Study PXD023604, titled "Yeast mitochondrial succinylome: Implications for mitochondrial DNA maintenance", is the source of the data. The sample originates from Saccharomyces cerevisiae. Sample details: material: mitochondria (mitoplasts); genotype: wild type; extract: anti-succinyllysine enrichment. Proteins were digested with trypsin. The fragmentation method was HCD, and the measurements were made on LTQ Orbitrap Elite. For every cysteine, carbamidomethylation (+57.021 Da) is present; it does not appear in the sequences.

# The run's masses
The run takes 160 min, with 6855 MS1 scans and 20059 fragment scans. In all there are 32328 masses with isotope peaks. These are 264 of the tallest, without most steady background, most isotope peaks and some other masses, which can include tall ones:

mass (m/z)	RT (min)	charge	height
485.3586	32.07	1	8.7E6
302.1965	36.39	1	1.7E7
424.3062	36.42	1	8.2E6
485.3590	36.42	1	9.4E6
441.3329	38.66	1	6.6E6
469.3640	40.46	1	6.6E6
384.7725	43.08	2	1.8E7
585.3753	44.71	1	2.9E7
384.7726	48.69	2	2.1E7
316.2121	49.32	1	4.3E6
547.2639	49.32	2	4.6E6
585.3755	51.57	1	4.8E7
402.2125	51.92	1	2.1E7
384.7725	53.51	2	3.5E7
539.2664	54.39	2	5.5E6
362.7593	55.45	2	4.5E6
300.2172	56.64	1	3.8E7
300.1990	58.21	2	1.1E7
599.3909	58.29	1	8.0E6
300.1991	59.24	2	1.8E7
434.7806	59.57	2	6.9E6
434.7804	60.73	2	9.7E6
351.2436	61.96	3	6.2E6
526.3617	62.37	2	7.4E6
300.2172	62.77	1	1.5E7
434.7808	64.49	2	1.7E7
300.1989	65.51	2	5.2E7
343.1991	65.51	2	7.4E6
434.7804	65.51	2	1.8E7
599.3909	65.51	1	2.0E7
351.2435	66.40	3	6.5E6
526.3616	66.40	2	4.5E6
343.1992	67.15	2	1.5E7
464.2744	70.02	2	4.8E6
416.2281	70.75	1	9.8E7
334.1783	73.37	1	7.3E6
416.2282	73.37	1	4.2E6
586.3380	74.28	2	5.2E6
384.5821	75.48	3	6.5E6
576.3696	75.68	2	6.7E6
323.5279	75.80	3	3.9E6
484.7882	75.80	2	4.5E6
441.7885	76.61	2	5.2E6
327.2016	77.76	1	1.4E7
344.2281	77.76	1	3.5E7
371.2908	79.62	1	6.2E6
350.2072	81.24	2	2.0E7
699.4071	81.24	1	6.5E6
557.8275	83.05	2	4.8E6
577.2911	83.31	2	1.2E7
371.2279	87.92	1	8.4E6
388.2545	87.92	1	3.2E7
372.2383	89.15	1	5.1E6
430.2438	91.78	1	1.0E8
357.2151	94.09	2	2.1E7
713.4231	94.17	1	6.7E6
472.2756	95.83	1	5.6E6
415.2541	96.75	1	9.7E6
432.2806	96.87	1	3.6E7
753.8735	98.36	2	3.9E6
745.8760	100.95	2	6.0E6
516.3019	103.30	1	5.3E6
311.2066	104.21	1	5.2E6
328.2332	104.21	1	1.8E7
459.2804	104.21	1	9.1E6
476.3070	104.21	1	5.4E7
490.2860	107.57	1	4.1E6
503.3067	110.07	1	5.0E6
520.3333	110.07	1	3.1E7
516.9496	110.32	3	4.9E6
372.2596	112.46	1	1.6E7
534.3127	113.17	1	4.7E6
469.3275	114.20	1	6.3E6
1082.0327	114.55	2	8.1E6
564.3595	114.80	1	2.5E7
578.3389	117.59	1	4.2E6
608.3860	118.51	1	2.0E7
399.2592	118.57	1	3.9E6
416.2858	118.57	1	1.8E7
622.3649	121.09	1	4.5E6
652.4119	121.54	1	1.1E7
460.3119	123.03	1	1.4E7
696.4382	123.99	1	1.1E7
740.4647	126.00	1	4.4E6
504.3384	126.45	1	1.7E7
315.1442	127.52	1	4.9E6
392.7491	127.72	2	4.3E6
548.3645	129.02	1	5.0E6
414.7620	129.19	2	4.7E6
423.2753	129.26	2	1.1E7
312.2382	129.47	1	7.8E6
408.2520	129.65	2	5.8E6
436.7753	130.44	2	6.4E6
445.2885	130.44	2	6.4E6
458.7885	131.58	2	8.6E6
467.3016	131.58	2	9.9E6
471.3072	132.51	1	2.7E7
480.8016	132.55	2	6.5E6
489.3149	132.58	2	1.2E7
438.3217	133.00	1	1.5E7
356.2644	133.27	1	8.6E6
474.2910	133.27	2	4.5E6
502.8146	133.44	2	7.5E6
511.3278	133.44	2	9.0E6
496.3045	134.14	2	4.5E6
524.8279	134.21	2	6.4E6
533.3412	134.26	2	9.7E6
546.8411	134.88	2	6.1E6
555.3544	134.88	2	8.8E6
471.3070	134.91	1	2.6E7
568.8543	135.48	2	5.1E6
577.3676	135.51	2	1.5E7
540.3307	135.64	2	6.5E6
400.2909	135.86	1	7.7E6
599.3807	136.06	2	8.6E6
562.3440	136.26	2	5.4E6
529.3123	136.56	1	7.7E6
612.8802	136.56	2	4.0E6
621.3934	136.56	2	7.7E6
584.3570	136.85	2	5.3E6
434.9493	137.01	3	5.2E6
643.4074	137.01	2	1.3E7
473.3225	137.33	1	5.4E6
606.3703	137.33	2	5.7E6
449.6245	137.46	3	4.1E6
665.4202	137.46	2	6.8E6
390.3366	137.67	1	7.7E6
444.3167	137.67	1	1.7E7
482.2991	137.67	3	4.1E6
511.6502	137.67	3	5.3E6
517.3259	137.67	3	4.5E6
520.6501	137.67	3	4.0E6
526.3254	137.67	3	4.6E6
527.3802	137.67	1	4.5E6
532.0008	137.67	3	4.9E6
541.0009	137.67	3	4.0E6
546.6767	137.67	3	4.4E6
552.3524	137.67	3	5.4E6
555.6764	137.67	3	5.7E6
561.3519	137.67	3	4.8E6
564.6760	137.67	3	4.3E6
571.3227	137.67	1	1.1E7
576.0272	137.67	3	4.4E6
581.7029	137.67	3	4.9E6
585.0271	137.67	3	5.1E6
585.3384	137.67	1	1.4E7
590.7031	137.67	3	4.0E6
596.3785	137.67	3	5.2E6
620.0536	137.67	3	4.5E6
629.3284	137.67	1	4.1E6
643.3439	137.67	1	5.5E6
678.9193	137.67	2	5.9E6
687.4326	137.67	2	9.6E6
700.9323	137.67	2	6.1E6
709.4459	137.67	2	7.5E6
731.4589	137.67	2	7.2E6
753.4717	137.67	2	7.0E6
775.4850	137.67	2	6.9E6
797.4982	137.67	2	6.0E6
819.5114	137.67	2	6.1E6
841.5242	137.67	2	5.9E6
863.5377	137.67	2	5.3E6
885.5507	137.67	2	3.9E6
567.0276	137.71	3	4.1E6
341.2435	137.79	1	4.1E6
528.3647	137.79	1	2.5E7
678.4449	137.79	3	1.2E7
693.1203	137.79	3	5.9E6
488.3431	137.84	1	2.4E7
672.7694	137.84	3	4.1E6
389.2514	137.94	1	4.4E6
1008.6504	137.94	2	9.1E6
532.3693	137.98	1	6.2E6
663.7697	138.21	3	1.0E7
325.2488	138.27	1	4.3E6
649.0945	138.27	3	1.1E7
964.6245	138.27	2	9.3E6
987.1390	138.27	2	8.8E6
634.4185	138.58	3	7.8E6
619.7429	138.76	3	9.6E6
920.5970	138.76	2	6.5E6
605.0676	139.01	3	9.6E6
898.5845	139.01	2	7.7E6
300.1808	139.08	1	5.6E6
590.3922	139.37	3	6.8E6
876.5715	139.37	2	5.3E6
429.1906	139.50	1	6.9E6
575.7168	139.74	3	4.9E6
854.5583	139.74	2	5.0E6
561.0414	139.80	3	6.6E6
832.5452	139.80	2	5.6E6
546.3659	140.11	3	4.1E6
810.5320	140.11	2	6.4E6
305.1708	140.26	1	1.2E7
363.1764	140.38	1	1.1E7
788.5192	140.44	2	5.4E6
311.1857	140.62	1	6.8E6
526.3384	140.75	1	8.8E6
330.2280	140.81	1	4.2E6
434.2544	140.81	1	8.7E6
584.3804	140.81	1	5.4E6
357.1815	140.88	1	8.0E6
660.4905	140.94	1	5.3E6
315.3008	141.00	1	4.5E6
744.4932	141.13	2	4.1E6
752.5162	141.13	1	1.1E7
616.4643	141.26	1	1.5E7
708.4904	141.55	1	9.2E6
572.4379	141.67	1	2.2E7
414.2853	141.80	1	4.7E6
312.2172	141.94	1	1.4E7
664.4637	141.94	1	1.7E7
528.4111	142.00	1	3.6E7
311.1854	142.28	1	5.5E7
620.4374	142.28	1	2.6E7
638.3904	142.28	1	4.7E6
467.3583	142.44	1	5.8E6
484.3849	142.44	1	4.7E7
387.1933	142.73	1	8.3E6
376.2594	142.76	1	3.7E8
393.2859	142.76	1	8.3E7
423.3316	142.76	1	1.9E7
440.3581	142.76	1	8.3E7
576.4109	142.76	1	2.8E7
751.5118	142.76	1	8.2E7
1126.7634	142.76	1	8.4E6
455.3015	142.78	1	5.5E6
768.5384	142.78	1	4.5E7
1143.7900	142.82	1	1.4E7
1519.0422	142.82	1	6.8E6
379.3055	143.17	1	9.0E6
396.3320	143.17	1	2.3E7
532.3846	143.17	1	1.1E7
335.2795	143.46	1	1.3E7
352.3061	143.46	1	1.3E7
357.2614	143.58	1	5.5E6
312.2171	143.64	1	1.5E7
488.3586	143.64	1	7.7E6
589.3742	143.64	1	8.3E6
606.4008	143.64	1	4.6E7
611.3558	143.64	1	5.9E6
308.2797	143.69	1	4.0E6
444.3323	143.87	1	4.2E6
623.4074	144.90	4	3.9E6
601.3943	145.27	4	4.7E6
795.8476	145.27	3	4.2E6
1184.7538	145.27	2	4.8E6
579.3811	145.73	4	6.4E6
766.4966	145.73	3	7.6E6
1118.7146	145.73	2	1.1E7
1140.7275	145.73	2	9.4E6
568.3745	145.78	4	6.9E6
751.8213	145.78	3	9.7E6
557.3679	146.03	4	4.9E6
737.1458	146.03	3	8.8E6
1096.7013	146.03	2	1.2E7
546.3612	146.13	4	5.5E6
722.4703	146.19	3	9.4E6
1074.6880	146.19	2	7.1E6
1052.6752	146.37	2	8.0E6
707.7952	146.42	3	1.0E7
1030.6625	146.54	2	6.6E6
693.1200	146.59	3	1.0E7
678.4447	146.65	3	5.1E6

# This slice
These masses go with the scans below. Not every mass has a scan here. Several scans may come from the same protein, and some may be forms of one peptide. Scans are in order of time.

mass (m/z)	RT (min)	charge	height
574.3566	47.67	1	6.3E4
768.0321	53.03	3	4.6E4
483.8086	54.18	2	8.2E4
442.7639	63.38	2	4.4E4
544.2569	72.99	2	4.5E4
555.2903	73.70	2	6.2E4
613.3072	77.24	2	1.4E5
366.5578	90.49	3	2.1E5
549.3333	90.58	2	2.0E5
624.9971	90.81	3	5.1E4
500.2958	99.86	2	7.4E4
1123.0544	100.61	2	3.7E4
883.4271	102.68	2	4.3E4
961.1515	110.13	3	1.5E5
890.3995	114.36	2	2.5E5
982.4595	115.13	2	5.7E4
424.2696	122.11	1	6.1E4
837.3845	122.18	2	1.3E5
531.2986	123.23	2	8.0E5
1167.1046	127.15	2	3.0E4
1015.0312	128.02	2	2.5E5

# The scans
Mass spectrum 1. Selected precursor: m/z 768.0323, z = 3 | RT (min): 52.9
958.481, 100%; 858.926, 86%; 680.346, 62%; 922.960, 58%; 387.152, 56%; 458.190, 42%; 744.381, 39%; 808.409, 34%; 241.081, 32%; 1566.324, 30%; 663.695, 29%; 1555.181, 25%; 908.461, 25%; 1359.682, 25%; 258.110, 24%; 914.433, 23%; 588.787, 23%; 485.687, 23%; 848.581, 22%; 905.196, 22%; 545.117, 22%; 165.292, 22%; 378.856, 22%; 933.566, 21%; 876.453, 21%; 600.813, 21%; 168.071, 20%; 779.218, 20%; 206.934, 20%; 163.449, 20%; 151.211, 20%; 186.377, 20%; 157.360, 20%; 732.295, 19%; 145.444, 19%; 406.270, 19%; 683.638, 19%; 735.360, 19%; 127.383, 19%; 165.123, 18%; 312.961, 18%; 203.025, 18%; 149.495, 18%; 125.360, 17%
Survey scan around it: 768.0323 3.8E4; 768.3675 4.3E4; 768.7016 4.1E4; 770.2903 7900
Top hit: [+42.0106]-SEQAQTQQPAKSTPSKDSNK[+100.0160] [80%]; else [+42.0106]-SEQAQTQQPAK[+100.0160]STPSKDSNK [5%]
The fragments leave the site open.
Labelled peaks under the best match: b2-H2O = 241.081, internal EQ = 258.110, b3 = 387.152, b4 = 458.190, y12++ = 680.346, y13-H2O++ = 735.360, y13++ = 744.381, y14++ = 808.409, y15++ = 858.926, y16-NH3++ = 914.433, y16++ = 922.960, y17++ = 958.481, y12 = 1359.682

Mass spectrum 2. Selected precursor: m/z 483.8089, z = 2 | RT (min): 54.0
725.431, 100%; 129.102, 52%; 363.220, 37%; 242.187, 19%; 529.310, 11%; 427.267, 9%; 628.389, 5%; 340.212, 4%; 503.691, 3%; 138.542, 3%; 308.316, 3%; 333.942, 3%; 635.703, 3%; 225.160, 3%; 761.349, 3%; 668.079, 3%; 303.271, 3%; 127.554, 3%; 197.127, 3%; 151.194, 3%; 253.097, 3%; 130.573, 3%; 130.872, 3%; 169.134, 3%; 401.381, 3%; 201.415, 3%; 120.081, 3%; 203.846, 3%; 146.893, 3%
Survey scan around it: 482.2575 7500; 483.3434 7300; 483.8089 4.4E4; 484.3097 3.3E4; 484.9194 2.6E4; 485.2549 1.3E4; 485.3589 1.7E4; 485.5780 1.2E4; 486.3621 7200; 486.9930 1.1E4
Top hit: LKPVSPGLR [99%]
Labelled peaks: internal PV-CO = 169.134, internal PV = 197.127, b2-NH3 = 225.160, b2 = 242.187, b7++ = 340.212, y7++ = 363.220, y8++ = 427.267, y5 = 529.310, y7 = 725.431

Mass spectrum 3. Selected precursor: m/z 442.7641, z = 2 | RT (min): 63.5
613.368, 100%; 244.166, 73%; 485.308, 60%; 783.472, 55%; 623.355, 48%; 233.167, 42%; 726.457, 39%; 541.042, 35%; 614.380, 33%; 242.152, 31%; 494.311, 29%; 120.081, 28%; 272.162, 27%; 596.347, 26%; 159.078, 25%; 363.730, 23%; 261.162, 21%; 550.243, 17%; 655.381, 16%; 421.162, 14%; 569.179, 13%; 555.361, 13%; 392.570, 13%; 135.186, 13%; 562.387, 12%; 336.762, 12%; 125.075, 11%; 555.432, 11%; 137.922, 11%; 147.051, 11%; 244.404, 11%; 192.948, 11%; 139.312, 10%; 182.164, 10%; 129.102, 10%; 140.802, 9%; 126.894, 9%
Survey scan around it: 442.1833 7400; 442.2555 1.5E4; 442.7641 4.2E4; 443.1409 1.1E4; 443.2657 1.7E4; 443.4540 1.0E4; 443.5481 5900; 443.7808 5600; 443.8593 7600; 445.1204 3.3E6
Top hit: TGLQLQPK [99%]
Labelled peaks: y1-H2O = 129.102, b2 = 159.078, internal LQ = 242.152, y2 = 244.166, b3 = 272.162, y6++ = 363.730, y4 = 485.308, y5-NH3 = 596.347, y5 = 613.368, b6-H2O = 623.355, y6 = 726.457, y7 = 783.472

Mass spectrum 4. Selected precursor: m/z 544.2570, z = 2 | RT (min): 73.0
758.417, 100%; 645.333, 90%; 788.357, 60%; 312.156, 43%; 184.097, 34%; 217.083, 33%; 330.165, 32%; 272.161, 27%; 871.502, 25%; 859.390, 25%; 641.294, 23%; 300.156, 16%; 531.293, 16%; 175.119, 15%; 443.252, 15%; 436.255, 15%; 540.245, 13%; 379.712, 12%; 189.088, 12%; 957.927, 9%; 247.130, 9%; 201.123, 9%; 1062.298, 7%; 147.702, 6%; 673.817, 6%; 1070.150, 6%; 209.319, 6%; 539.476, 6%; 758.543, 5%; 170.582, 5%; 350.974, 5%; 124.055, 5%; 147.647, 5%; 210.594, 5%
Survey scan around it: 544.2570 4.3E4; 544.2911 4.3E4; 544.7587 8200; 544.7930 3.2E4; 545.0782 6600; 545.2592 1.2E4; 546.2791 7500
Top hit: K[+100.0160]AFTSYDR [95%]
Labelled peaks: y1 = 175.119, a1 = 201.123, a2 = 272.161, b2 = 300.156, y4 = 540.245, y5 = 641.294, y6 = 788.357, y7 = 859.390
Another precursor seems to contribute: SEILQDVQR (2+), giving b2 = 217.083, b3 = 330.165, b4 = 443.252, y5 = 645.333, y6 = 758.417, y7 = 871.502

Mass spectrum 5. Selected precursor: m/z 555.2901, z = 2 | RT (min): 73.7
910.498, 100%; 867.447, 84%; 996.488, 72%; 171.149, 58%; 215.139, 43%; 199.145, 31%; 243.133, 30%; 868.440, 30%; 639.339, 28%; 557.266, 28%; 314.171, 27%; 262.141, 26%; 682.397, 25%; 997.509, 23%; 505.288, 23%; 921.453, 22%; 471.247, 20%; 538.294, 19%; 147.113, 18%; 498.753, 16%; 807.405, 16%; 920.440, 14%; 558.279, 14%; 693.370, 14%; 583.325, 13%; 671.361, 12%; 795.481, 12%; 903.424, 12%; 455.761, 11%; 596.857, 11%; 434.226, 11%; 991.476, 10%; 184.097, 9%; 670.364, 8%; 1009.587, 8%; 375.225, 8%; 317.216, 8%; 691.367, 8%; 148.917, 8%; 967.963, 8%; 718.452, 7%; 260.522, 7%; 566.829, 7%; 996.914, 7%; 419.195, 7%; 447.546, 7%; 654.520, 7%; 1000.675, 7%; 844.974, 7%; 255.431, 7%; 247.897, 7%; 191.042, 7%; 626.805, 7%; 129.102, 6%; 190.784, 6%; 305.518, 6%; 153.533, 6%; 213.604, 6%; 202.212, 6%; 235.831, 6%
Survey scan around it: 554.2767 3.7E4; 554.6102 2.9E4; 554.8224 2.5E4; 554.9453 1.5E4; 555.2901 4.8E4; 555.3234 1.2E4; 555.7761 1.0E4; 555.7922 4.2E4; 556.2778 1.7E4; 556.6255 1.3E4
Top hit: IEK[+100.0160]TYIDK [99%]
Labelled peaks: y1-H2O = 129.102, y1 = 147.113, a2 = 215.139, b2 = 243.133, y2 = 262.141, y3 = 375.225, y6++ = 434.226, b3 = 471.247, y7++ = 498.753, y4 = 538.294, y5 = 639.339, y6 = 867.447, y7 = 996.488

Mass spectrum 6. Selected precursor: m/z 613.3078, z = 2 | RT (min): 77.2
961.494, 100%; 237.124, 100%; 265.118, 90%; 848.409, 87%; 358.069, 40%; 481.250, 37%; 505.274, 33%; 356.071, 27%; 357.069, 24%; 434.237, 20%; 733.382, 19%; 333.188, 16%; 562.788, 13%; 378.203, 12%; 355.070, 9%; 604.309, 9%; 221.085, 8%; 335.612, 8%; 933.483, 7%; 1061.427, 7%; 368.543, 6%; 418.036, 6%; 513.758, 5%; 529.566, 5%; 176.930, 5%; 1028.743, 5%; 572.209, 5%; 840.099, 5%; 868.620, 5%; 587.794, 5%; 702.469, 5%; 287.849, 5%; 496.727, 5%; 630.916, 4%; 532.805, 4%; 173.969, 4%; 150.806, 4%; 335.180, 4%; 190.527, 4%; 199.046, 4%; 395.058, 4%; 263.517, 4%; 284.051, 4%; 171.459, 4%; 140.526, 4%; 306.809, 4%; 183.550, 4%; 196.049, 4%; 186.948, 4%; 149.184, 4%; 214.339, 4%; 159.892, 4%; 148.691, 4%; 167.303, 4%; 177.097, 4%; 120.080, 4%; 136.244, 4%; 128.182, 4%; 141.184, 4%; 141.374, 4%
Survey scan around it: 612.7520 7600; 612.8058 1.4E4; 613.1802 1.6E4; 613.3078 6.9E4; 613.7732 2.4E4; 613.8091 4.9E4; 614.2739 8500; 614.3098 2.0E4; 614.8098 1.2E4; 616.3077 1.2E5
Top hit: TYIDK[+100.0160]ATGTR [99%]
Labelled peaks: a2 = 237.124, b2 = 265.118, y3 = 333.188, b3 = 378.203, y4 = 434.237, y8++ = 481.250, y5 = 505.274, y9++ = 562.788, p-H2O++ = 604.309, y6 = 733.382, y7 = 848.409, y8 = 961.494

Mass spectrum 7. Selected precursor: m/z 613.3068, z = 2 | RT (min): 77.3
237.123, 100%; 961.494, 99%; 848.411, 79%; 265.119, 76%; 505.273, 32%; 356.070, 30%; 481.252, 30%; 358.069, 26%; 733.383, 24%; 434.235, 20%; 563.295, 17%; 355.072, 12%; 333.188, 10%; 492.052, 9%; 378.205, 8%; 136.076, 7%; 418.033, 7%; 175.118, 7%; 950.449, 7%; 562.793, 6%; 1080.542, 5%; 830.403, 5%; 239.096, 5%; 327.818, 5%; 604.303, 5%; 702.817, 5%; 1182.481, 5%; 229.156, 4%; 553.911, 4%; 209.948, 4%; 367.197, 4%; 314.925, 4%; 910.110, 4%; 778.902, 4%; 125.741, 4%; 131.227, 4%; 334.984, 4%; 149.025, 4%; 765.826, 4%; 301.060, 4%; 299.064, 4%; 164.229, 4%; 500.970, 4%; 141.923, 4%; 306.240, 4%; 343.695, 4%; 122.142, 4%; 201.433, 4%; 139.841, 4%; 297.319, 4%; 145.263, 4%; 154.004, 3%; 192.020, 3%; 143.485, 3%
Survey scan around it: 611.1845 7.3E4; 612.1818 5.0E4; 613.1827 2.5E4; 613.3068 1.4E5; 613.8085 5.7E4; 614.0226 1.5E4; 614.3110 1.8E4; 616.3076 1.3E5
The same precursor as scan 6 and at about the same time. Shared peaks include scan 6's b3, y3, y4, y5, y6, y7, y8 and y8++.
Top hit: TYIDK[+100.0160]ATGTR [99%]
Labelled peaks: imm(Y) = 136.076, y1 = 175.118, a2 = 237.123, b2 = 265.119, y3 = 333.188, y6++ = 367.197, b3 = 378.205, y4 = 434.235, y8++ = 481.252, y5 = 505.273, p-H2O++ = 604.303, y6 = 733.383, y7-H2O = 830.403, y7 = 848.411, b8 = 950.449, y8 = 961.494

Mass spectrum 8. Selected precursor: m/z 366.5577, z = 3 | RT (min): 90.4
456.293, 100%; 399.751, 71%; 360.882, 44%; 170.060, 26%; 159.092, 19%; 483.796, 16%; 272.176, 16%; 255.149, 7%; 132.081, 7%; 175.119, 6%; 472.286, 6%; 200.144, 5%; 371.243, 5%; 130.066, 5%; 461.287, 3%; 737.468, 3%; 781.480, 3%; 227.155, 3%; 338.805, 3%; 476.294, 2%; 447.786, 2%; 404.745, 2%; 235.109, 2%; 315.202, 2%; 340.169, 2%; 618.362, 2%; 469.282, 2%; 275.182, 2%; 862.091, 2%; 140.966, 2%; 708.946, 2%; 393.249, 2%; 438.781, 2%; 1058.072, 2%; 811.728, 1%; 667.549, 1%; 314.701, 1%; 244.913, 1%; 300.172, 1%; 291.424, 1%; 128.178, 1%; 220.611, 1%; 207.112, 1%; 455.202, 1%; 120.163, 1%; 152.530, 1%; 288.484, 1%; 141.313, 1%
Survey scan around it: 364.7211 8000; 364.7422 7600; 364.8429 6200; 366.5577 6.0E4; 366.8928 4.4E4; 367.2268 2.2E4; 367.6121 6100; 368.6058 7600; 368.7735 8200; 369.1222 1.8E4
Top hit: WLGIRPTVR [99%]
Labelled peaks: imm(W) = 159.092, y1 = 175.119, a2 = 272.176, b2 = 300.172, y5++ = 314.701, p-NH3+++ = 360.882, y6++ = 371.243, y7++ = 399.751, y8-NH3++ = 447.786, y8++ = 456.293, y4 = 472.286, y7-NH3 = 781.480

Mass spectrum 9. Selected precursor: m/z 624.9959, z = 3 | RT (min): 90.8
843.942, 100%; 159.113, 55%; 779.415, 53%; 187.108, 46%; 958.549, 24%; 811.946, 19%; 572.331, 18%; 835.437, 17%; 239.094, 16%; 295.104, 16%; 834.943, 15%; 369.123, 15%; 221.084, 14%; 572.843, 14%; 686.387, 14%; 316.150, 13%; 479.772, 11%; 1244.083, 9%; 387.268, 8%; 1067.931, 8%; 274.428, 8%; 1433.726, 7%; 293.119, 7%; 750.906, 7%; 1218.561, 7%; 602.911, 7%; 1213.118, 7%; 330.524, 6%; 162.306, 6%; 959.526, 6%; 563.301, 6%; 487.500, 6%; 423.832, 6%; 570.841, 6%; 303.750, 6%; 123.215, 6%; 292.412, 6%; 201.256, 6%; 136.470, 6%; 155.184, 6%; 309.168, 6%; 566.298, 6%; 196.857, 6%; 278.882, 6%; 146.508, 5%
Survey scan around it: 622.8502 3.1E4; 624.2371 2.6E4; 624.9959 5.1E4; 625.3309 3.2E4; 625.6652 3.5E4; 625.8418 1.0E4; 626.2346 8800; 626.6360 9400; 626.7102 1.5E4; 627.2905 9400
Top hit: SVEGEK[+100.0160]GKPIDM[+15.9949]VIVR [98%]
Labelled peaks: a2 = 159.113, b2 = 187.108, b3 = 316.150, y3 = 387.268, y8++ = 479.772, b10++ = 563.301, y10++ = 572.331, y11++ = 686.387, y12++ = 750.906, y13++ = 779.415, y14-CH4SO++ = 811.946, y14-H2O++ = 834.943, y14-NH3++ = 835.437, y14++ = 843.942, y8 = 958.549

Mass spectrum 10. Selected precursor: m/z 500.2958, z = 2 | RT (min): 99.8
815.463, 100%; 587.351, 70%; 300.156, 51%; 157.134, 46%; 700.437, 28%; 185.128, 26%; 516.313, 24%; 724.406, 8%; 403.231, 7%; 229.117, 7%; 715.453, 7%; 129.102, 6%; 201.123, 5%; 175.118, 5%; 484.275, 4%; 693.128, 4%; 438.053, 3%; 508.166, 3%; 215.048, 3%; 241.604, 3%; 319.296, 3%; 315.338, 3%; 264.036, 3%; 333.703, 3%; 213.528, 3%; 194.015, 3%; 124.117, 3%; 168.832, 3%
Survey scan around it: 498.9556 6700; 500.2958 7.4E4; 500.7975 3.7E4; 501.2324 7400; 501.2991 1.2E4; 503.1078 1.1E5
Top hit: ALDIALK[+100.0160]R [90%]
Labelled peaks: a2 = 157.134, y1 = 175.118, b2 = 185.128, internal LD-CO = 201.123, internal LD = 229.117, b3 = 300.156, y2 = 403.231, b5 = 484.275, y3 = 516.313, y4 = 587.351, y5 = 700.437, y6 = 815.463

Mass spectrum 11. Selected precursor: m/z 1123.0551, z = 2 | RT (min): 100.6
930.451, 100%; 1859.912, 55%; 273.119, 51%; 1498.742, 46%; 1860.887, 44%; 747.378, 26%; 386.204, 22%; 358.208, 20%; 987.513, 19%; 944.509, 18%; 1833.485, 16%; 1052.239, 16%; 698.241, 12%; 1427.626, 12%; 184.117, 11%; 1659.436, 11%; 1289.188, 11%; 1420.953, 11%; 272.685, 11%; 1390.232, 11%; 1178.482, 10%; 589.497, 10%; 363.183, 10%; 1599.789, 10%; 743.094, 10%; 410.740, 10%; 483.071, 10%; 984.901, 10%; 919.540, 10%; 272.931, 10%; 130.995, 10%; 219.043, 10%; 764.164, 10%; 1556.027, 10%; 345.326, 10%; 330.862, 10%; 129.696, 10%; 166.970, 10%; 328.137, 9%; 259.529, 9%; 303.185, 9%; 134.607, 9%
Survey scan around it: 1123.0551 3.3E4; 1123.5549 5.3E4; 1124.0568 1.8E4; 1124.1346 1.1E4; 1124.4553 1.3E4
Top hit: SGQIPYTPDNK[+100.0160]PVQGSISEK [40%]
Labelled peaks: b3 = 273.119, a4 = 358.208, y3 = 363.183, b4 = 386.204, b7 = 747.378, y16++ = 930.451, y9 = 944.509, y13 = 1498.742, y14 = 1599.789, y16 = 1859.912

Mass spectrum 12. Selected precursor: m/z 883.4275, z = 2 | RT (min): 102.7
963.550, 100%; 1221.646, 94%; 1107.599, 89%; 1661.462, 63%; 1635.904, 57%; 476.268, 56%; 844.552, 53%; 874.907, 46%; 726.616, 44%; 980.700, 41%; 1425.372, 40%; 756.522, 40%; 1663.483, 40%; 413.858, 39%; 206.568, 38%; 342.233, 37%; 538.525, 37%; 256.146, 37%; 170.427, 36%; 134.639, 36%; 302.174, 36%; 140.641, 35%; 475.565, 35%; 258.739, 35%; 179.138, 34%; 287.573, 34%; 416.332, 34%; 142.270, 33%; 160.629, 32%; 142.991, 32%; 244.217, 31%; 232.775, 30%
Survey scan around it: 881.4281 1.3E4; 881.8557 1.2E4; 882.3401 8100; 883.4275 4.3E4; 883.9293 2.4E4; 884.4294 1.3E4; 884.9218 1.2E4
Top hit: DSNK[+100.0160]NGSSVSTILDTK [75%]
Labelled peaks: internal STI = 302.174, y4 = 476.268, p-NH3++ = 874.907, y9 = 963.550, y11 = 1107.599, y12 = 1221.646

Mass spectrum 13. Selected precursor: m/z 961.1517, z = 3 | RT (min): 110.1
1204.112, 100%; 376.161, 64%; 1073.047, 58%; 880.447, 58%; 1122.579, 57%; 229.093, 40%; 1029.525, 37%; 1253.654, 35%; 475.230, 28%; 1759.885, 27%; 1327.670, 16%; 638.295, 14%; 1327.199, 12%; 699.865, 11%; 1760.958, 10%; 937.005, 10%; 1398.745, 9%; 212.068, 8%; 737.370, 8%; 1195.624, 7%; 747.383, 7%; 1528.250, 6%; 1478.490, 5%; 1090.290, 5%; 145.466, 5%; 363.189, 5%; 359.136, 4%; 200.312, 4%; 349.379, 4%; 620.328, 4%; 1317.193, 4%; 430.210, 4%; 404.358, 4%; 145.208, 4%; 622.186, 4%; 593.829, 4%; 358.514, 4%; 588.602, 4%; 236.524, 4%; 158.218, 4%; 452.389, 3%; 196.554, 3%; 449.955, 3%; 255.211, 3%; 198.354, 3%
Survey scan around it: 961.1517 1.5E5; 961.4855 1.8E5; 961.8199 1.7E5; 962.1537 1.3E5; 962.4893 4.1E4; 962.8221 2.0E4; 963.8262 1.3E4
Top hit: NNFVYVSGQIPYTPDNKPVQGSISEK [90%]
Labelled peaks: b2-NH3 = 212.068, b2 = 229.093, b3-NH3 = 359.136, y3 = 363.189, b3 = 376.161, b4 = 475.230, y11++ = 593.829, y6 = 620.328, b5 = 638.295, y13++ = 699.865, b6 = 737.370, y16++ = 880.447, y17++ = 937.005, y19++ = 1029.525, y20++ = 1073.047, b10 = 1122.579, y22++ = 1204.112, y23++ = 1253.654, y24++ = 1327.199, y13 = 1398.745, y16 = 1759.885

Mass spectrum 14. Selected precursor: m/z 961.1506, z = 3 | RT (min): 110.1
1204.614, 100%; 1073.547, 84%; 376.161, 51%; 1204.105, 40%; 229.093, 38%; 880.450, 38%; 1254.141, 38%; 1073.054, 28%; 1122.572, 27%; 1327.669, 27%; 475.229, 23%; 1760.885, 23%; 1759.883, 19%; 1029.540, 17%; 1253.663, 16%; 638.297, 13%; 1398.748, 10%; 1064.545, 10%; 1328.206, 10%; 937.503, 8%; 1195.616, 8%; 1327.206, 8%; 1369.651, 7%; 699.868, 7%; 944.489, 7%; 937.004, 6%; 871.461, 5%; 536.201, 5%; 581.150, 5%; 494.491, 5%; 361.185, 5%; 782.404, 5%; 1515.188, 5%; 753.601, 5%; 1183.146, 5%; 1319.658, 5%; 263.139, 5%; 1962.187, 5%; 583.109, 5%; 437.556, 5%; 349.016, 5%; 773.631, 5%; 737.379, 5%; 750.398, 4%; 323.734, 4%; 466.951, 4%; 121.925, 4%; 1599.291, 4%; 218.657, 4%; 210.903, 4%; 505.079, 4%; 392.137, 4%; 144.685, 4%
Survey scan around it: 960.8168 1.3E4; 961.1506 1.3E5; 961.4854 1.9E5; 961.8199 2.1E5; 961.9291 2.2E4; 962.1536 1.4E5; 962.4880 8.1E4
The same precursor as scan 13 and at about the same time. The peaks in common include that scan's y16, y16++, y17++, y19++, y20++, y22++, y23++ and y24++.
Top hit: NNFVYVSGQIPYTPDNKPVQGSISEK [90%]
Labelled peaks: b2 = 229.093, internal VY = 263.139, b3 = 376.161, b4 = 475.229, b5 = 638.297, y13++ = 699.868, b6 = 737.379, y14++ = 750.398, y16-H2O++ = 871.461, y16++ = 880.450, y17++ = 937.004, y17++ iso1 = 937.503, y9 = 944.489, y19++ = 1029.540, y20-NH3++ = 1064.545, y20++ = 1073.054, b10 = 1122.572, y22-NH3++ = 1195.616, y22++ = 1204.105, y22++ iso1 = 1204.614, y23++ = 1253.663, y24++ = 1327.206, y13 = 1398.748, y16 = 1759.883, y16 iso1 = 1760.885

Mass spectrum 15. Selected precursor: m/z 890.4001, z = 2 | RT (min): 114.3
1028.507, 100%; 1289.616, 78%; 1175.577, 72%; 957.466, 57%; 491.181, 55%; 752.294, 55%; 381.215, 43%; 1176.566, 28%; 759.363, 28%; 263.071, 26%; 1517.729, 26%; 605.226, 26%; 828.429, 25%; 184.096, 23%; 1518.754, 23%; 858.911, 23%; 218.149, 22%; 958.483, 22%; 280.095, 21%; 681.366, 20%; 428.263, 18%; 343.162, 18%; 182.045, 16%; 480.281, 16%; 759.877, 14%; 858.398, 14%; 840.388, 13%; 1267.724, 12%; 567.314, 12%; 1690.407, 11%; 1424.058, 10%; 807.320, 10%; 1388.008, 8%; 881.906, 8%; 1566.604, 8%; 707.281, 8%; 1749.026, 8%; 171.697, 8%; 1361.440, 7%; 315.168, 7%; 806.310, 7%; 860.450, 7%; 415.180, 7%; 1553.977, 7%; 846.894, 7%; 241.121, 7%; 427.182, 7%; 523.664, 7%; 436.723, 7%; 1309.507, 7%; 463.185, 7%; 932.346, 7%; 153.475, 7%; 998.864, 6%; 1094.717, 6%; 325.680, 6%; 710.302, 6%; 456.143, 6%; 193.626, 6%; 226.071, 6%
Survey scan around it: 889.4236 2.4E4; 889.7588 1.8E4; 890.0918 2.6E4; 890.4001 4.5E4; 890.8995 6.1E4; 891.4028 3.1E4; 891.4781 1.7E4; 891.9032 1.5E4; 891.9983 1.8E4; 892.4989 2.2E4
Top hit: DM[+15.9949]K[+100.0160]NFAEFNSVYAK [90%]
Labelled peaks: y2 = 218.149, b2 = 263.071, internal K[+100.0160]N-CO = 315.168, internal K[+100.0160]N = 343.162, y3 = 381.215, b3-CH4SO = 427.182, a3 = 463.185, y4 = 480.281, b3 = 491.181, y5 = 567.314, b4 = 605.226, b5 = 752.294, y12++ = 759.363, b6-NH3 = 806.310, y7 = 828.429, p-CH4SO++ = 858.398, y8 = 957.466, y9 = 1028.507, y10 = 1175.577, y11 = 1289.616, y12 = 1517.729

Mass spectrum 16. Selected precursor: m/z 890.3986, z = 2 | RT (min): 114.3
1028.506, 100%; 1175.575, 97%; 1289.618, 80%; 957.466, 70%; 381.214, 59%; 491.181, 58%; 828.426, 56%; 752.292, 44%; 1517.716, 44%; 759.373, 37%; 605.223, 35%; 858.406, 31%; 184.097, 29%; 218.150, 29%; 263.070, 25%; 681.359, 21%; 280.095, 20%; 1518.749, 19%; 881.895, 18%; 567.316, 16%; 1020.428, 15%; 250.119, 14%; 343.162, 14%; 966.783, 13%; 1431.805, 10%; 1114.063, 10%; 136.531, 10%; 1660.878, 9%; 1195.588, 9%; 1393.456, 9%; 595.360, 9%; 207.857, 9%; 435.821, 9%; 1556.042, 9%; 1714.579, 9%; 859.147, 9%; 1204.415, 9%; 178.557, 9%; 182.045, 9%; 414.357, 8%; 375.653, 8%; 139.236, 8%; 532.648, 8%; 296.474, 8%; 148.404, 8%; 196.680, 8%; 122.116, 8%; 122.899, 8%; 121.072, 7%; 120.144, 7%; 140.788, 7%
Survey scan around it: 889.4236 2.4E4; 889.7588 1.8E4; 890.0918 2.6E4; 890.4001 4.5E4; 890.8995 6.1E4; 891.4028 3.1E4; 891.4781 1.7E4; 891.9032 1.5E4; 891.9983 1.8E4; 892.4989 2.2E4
The same precursor as scan 15 and at about the same time. The peaks in common include scan 15's y5, y7, y8, y9, y10, y11, y12 and y12++.
Top hit: DM[+15.9949]K[+100.0160]NFAEFNSVYAK [90%]
Labelled peaks: y2 = 218.150, b2 = 263.070, internal K[+100.0160]N = 343.162, y3 = 381.214, b3 = 491.181, y5 = 567.316, b4 = 605.223, y6 = 681.359, b5 = 752.292, y12++ = 759.373, y7 = 828.426, p-CH4SO++ = 858.406, p-NH3++ = 881.895, y8 = 957.466, y9 = 1028.506, y10 = 1175.575, y11 = 1289.618, y12 = 1517.716

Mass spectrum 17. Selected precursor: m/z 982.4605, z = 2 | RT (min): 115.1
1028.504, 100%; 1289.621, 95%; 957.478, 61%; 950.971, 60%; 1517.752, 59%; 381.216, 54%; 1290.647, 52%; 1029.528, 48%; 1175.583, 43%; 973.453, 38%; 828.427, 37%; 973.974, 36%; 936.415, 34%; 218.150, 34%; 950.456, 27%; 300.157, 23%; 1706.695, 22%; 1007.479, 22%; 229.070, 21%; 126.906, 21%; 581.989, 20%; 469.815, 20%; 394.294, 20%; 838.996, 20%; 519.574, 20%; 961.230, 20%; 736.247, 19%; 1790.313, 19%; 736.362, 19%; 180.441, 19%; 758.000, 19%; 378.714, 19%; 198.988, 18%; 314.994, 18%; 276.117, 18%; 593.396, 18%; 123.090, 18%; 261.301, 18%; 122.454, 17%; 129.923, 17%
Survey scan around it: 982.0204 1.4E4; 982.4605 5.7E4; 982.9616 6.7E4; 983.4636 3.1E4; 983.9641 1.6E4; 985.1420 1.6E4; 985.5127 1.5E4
Against scan 15, this peptide measures about 184.12 Da heavier. Shared peaks include scan 15's y2, y3, y7, y8, y9, y10, y11 and y12. Shifted by that mass: scan 15's b5 to 936.415 (b7 here).
Top hit: LADM[+15.9949]K[+100.0160]NFAEFNSVYAK [90%]
Labelled peaks: y2 = 218.150, b3 = 300.157, y3 = 381.216, y7 = 828.427, b7 = 936.415, y8 = 957.478, p-H2O++ = 973.453, y9 = 1028.504, y10 = 1175.583, y11 = 1289.621, y12 = 1517.752

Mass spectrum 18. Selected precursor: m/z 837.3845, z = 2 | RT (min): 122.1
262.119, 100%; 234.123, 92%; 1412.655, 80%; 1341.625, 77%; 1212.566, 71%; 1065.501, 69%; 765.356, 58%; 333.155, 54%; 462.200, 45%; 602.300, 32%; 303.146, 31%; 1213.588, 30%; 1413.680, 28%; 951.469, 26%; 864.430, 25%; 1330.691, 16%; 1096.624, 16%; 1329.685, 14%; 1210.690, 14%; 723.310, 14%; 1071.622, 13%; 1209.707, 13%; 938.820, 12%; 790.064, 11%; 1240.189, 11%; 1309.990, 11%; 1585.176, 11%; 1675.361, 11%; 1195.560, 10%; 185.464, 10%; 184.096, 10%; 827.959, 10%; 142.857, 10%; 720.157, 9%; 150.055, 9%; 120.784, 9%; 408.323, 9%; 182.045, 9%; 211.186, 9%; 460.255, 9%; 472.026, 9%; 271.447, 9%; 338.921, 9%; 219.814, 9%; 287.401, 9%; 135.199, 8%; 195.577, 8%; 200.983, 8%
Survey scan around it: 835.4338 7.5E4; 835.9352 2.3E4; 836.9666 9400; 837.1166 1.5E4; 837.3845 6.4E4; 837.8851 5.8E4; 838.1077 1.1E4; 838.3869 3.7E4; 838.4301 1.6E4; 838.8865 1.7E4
Top hit: NFAEFNSVYAK[+100.0160]HF [90%]
Labelled peaks: a2 = 234.123, b2 = 262.119, y2 = 303.146, b3 = 333.155, b4 = 462.200, y4 = 602.300, b6 = 723.310, y5 = 765.356, y6 = 864.430, y7 = 951.469, y8 = 1065.501, y9-NH3 = 1195.560, y9 = 1212.566, y10 = 1341.625, y11 = 1412.655

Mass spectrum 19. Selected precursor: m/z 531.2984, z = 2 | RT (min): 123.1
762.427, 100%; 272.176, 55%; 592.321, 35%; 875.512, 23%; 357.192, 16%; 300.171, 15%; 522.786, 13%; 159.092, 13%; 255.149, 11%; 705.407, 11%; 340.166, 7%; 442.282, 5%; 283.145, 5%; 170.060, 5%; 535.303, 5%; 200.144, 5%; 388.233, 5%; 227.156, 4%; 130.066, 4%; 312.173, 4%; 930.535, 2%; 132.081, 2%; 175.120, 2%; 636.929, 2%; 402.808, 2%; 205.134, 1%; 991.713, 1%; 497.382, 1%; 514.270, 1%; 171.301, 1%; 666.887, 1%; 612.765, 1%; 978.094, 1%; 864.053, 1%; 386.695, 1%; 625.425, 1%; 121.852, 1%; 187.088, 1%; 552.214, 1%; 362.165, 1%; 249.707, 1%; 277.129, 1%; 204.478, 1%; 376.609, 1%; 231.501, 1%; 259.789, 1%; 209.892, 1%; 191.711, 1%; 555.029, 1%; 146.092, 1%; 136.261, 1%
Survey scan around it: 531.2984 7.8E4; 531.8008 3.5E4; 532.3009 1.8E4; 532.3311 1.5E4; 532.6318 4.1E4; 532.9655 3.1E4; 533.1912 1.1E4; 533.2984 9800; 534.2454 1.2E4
Top hit: WLGIGFGVGR [99%]
Labelled peaks: imm(W) = 159.092, y1 = 175.120, a2 = 272.176, b2 = 300.171, b3 = 357.192, y4 = 388.233, p-NH3++ = 522.786, y5 = 535.303, y6 = 592.321, y7 = 705.407, y8 = 762.427, y9 = 875.512

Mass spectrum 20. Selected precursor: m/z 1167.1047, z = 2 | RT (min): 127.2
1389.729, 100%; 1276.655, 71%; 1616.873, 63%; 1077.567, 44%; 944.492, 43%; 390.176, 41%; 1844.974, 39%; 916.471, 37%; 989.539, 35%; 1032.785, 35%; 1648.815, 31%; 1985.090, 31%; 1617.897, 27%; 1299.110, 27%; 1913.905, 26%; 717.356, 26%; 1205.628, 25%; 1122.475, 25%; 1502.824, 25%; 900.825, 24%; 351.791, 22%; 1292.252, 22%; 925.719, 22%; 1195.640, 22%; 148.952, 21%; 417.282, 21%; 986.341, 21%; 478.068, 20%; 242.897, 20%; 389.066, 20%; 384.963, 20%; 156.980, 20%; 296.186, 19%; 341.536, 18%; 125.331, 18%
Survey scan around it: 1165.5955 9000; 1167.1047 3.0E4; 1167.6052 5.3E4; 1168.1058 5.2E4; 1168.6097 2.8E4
Top hit: FQNVK[+100.0160]NILAESNSSLDNIVK [40%]
Labelled peaks: b3 = 390.176, b5 = 717.356, b7 = 944.492, y9 = 989.539, y11 = 1205.628, y12 = 1276.655, y13 = 1389.729, y14 = 1502.824, y15 = 1616.873, y16 = 1844.974

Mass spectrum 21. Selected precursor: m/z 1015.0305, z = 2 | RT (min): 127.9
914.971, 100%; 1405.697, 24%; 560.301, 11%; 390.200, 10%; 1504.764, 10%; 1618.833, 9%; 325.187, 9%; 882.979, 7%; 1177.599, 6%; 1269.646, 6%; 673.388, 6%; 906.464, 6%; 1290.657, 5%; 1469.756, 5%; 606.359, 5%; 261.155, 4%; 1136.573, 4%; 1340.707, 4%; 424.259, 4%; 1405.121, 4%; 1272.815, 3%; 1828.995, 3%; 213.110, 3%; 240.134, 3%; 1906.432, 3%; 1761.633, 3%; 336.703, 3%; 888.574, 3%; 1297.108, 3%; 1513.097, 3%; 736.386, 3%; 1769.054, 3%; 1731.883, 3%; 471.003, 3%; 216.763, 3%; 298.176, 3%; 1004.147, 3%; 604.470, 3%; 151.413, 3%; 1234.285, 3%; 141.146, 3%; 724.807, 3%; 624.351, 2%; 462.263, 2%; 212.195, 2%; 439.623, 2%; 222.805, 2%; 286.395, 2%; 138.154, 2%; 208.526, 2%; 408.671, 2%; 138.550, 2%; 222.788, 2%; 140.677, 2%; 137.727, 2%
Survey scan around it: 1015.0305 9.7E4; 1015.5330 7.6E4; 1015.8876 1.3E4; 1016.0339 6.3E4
Top hit: SLPLNVDLEM[+15.9949]EVIAVEKN [99%]
Labelled peaks: y2 = 261.155, b3 = 298.176, internal PLN = 325.187, y3 = 390.200, internal PLNV = 424.259, y5 = 560.301, b6-H2O = 606.359, y6 = 673.388, y16-NH3++ = 906.464, y16++ = 914.971, y10 = 1177.599, y11 = 1290.657, y12 = 1405.697, b13 = 1469.756, y13 = 1504.764, y15 = 1731.883

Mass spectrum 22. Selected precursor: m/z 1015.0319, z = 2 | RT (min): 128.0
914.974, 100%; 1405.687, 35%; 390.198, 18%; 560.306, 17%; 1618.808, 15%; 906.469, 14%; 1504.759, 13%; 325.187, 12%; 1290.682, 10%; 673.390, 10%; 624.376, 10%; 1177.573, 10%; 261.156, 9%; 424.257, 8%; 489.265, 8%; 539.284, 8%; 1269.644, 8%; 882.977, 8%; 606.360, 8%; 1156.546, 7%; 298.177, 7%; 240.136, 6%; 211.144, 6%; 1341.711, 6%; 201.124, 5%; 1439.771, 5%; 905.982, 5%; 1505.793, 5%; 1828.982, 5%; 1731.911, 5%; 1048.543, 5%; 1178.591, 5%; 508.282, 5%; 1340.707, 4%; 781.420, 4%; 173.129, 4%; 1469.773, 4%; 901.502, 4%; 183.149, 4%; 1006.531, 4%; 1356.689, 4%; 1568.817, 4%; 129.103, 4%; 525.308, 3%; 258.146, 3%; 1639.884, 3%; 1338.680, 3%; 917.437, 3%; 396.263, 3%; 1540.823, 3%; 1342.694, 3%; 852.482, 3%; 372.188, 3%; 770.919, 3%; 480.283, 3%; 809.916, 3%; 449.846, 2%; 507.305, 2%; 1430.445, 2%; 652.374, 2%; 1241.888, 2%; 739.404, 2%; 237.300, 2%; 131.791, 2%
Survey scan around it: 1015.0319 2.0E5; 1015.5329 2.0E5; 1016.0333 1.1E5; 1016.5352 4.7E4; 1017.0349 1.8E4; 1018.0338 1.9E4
The same precursor as scan 21 and at about the same time. Shared peaks include scan 21's y5, y6, y10, y11, y12, y13, y15 and y16++.
Top hit: SLPLNVDLEM[+15.9949]EVIAVEKN [99%]
Labelled peaks: a2 = 173.129, internal LP-CO = 183.149, b2 = 201.124, internal LP = 211.144, internal EK-H2O = 240.136, internal EK = 258.146, y2 = 261.156, b3 = 298.177, internal PLN = 325.187, y3-H2O = 372.188, y3 = 390.198, internal PLNV = 424.257, y4 = 489.265, b5-NH3 = 508.282, b5 = 525.308, internal PLNVD = 539.284, y5 = 560.306, b6-H2O = 606.360, b6 = 624.376, internal PLNVDL = 652.374, y6 = 673.390, b7 = 739.404, y14++ = 809.916, b8 = 852.482, y16-CH4SO++ = 882.977, y8 = 901.502, y16-H2O++ = 905.982, y16-NH3++ = 906.469, y16++ = 914.974, p-NH3++ = 1006.531, y9 = 1048.543, y10 = 1177.573, y11 = 1290.682, b12-H2O = 1338.680, b12 = 1356.689, y12 = 1405.687, b13 = 1469.773, y13 = 1504.759, b14 = 1540.823, y14 = 1618.808, b15 = 1639.884, y15 = 1731.911

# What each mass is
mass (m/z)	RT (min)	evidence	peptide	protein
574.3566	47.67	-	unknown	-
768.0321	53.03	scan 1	[+42.0106]-SEQAQTQQPAKSTPSKDSNK[+100.0160] (site uncertain)	MIC10
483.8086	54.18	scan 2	LKPVSPGLR	RML2
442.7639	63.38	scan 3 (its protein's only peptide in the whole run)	TGLQLQPK	YFR045W (or a close relative) (rests on one peptide)
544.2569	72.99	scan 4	K[+100.0160]AFTSYDR	RPS16A
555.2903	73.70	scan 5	IEK[+100.0160]TYIDK	LYS12
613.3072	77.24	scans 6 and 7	TYIDK[+100.0160]ATGTR	LYS12
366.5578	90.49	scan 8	WLGIRPTVR	RML2
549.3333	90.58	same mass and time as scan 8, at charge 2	WLGIRPTVR	RML2
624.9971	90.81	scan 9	SVEGEK[+100.0160]GKPIDM[+15.9949]VIVR	LYS12
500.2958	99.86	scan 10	ALDIALK[+100.0160]R	LYS12
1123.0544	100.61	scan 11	SGQIPYTPDNK[+100.0160]PVQGSISEK (only a guess)	MMF1, if the peptide is right
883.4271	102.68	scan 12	DSNK[+100.0160]NGSSVSTILDTK (uncertain)	MIC10, if the peptide is right
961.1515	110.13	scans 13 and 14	NNFVYVSGQIPYTPDNKPVQGSISEK	MMF1
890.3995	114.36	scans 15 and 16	DM[+15.9949]K[+100.0160]NFAEFNSVYAK	MMF1
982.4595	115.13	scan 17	LADM[+15.9949]K[+100.0160]NFAEFNSVYAK	MMF1
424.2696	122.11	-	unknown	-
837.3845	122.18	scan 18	NFAEFNSVYAK[+100.0160]HF	MMF1
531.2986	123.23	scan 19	WLGIGFGVGR	MIC10
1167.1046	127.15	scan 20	FQNVK[+100.0160]NILAESNSSLDNIVK (only a guess)	MMF1, if the peptide is right
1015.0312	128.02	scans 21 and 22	SLPLNVDLEM[+15.9949]EVIAVEKN	MMF1

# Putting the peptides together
- Scans 1 and 19: 2 peptides of MICOS complex subunit MIC10 (MIC10, Q96VH5). These scans cover residues 2-21 and 68-77 of its 97 residues. Scan 12 may belong here too.
- Scans 2 and 8: 2 peptides of Large ribosomal subunit protein uL2m (RML2, P32611). These scans cover residues 96-104 and 326-334 of its 393 residues.
- Scans 5, 6, 7, 9 and 10: 4 peptides of Homoisocitrate dehydrogenase, mitochondrial (LYS12, P40495). These scans cover residues 128-143, 153-165 and 185-192 of its 371 residues.
- Scans 13, 14, 15, 16, 17, 18, 21 and 22: 5 peptides of Protein MMF1, mitochondrial (MMF1, P40185). These scans cover residues 43-68, 97-114 and 128-145 of its 145 residues. Scans 11 and 20 may belong here too.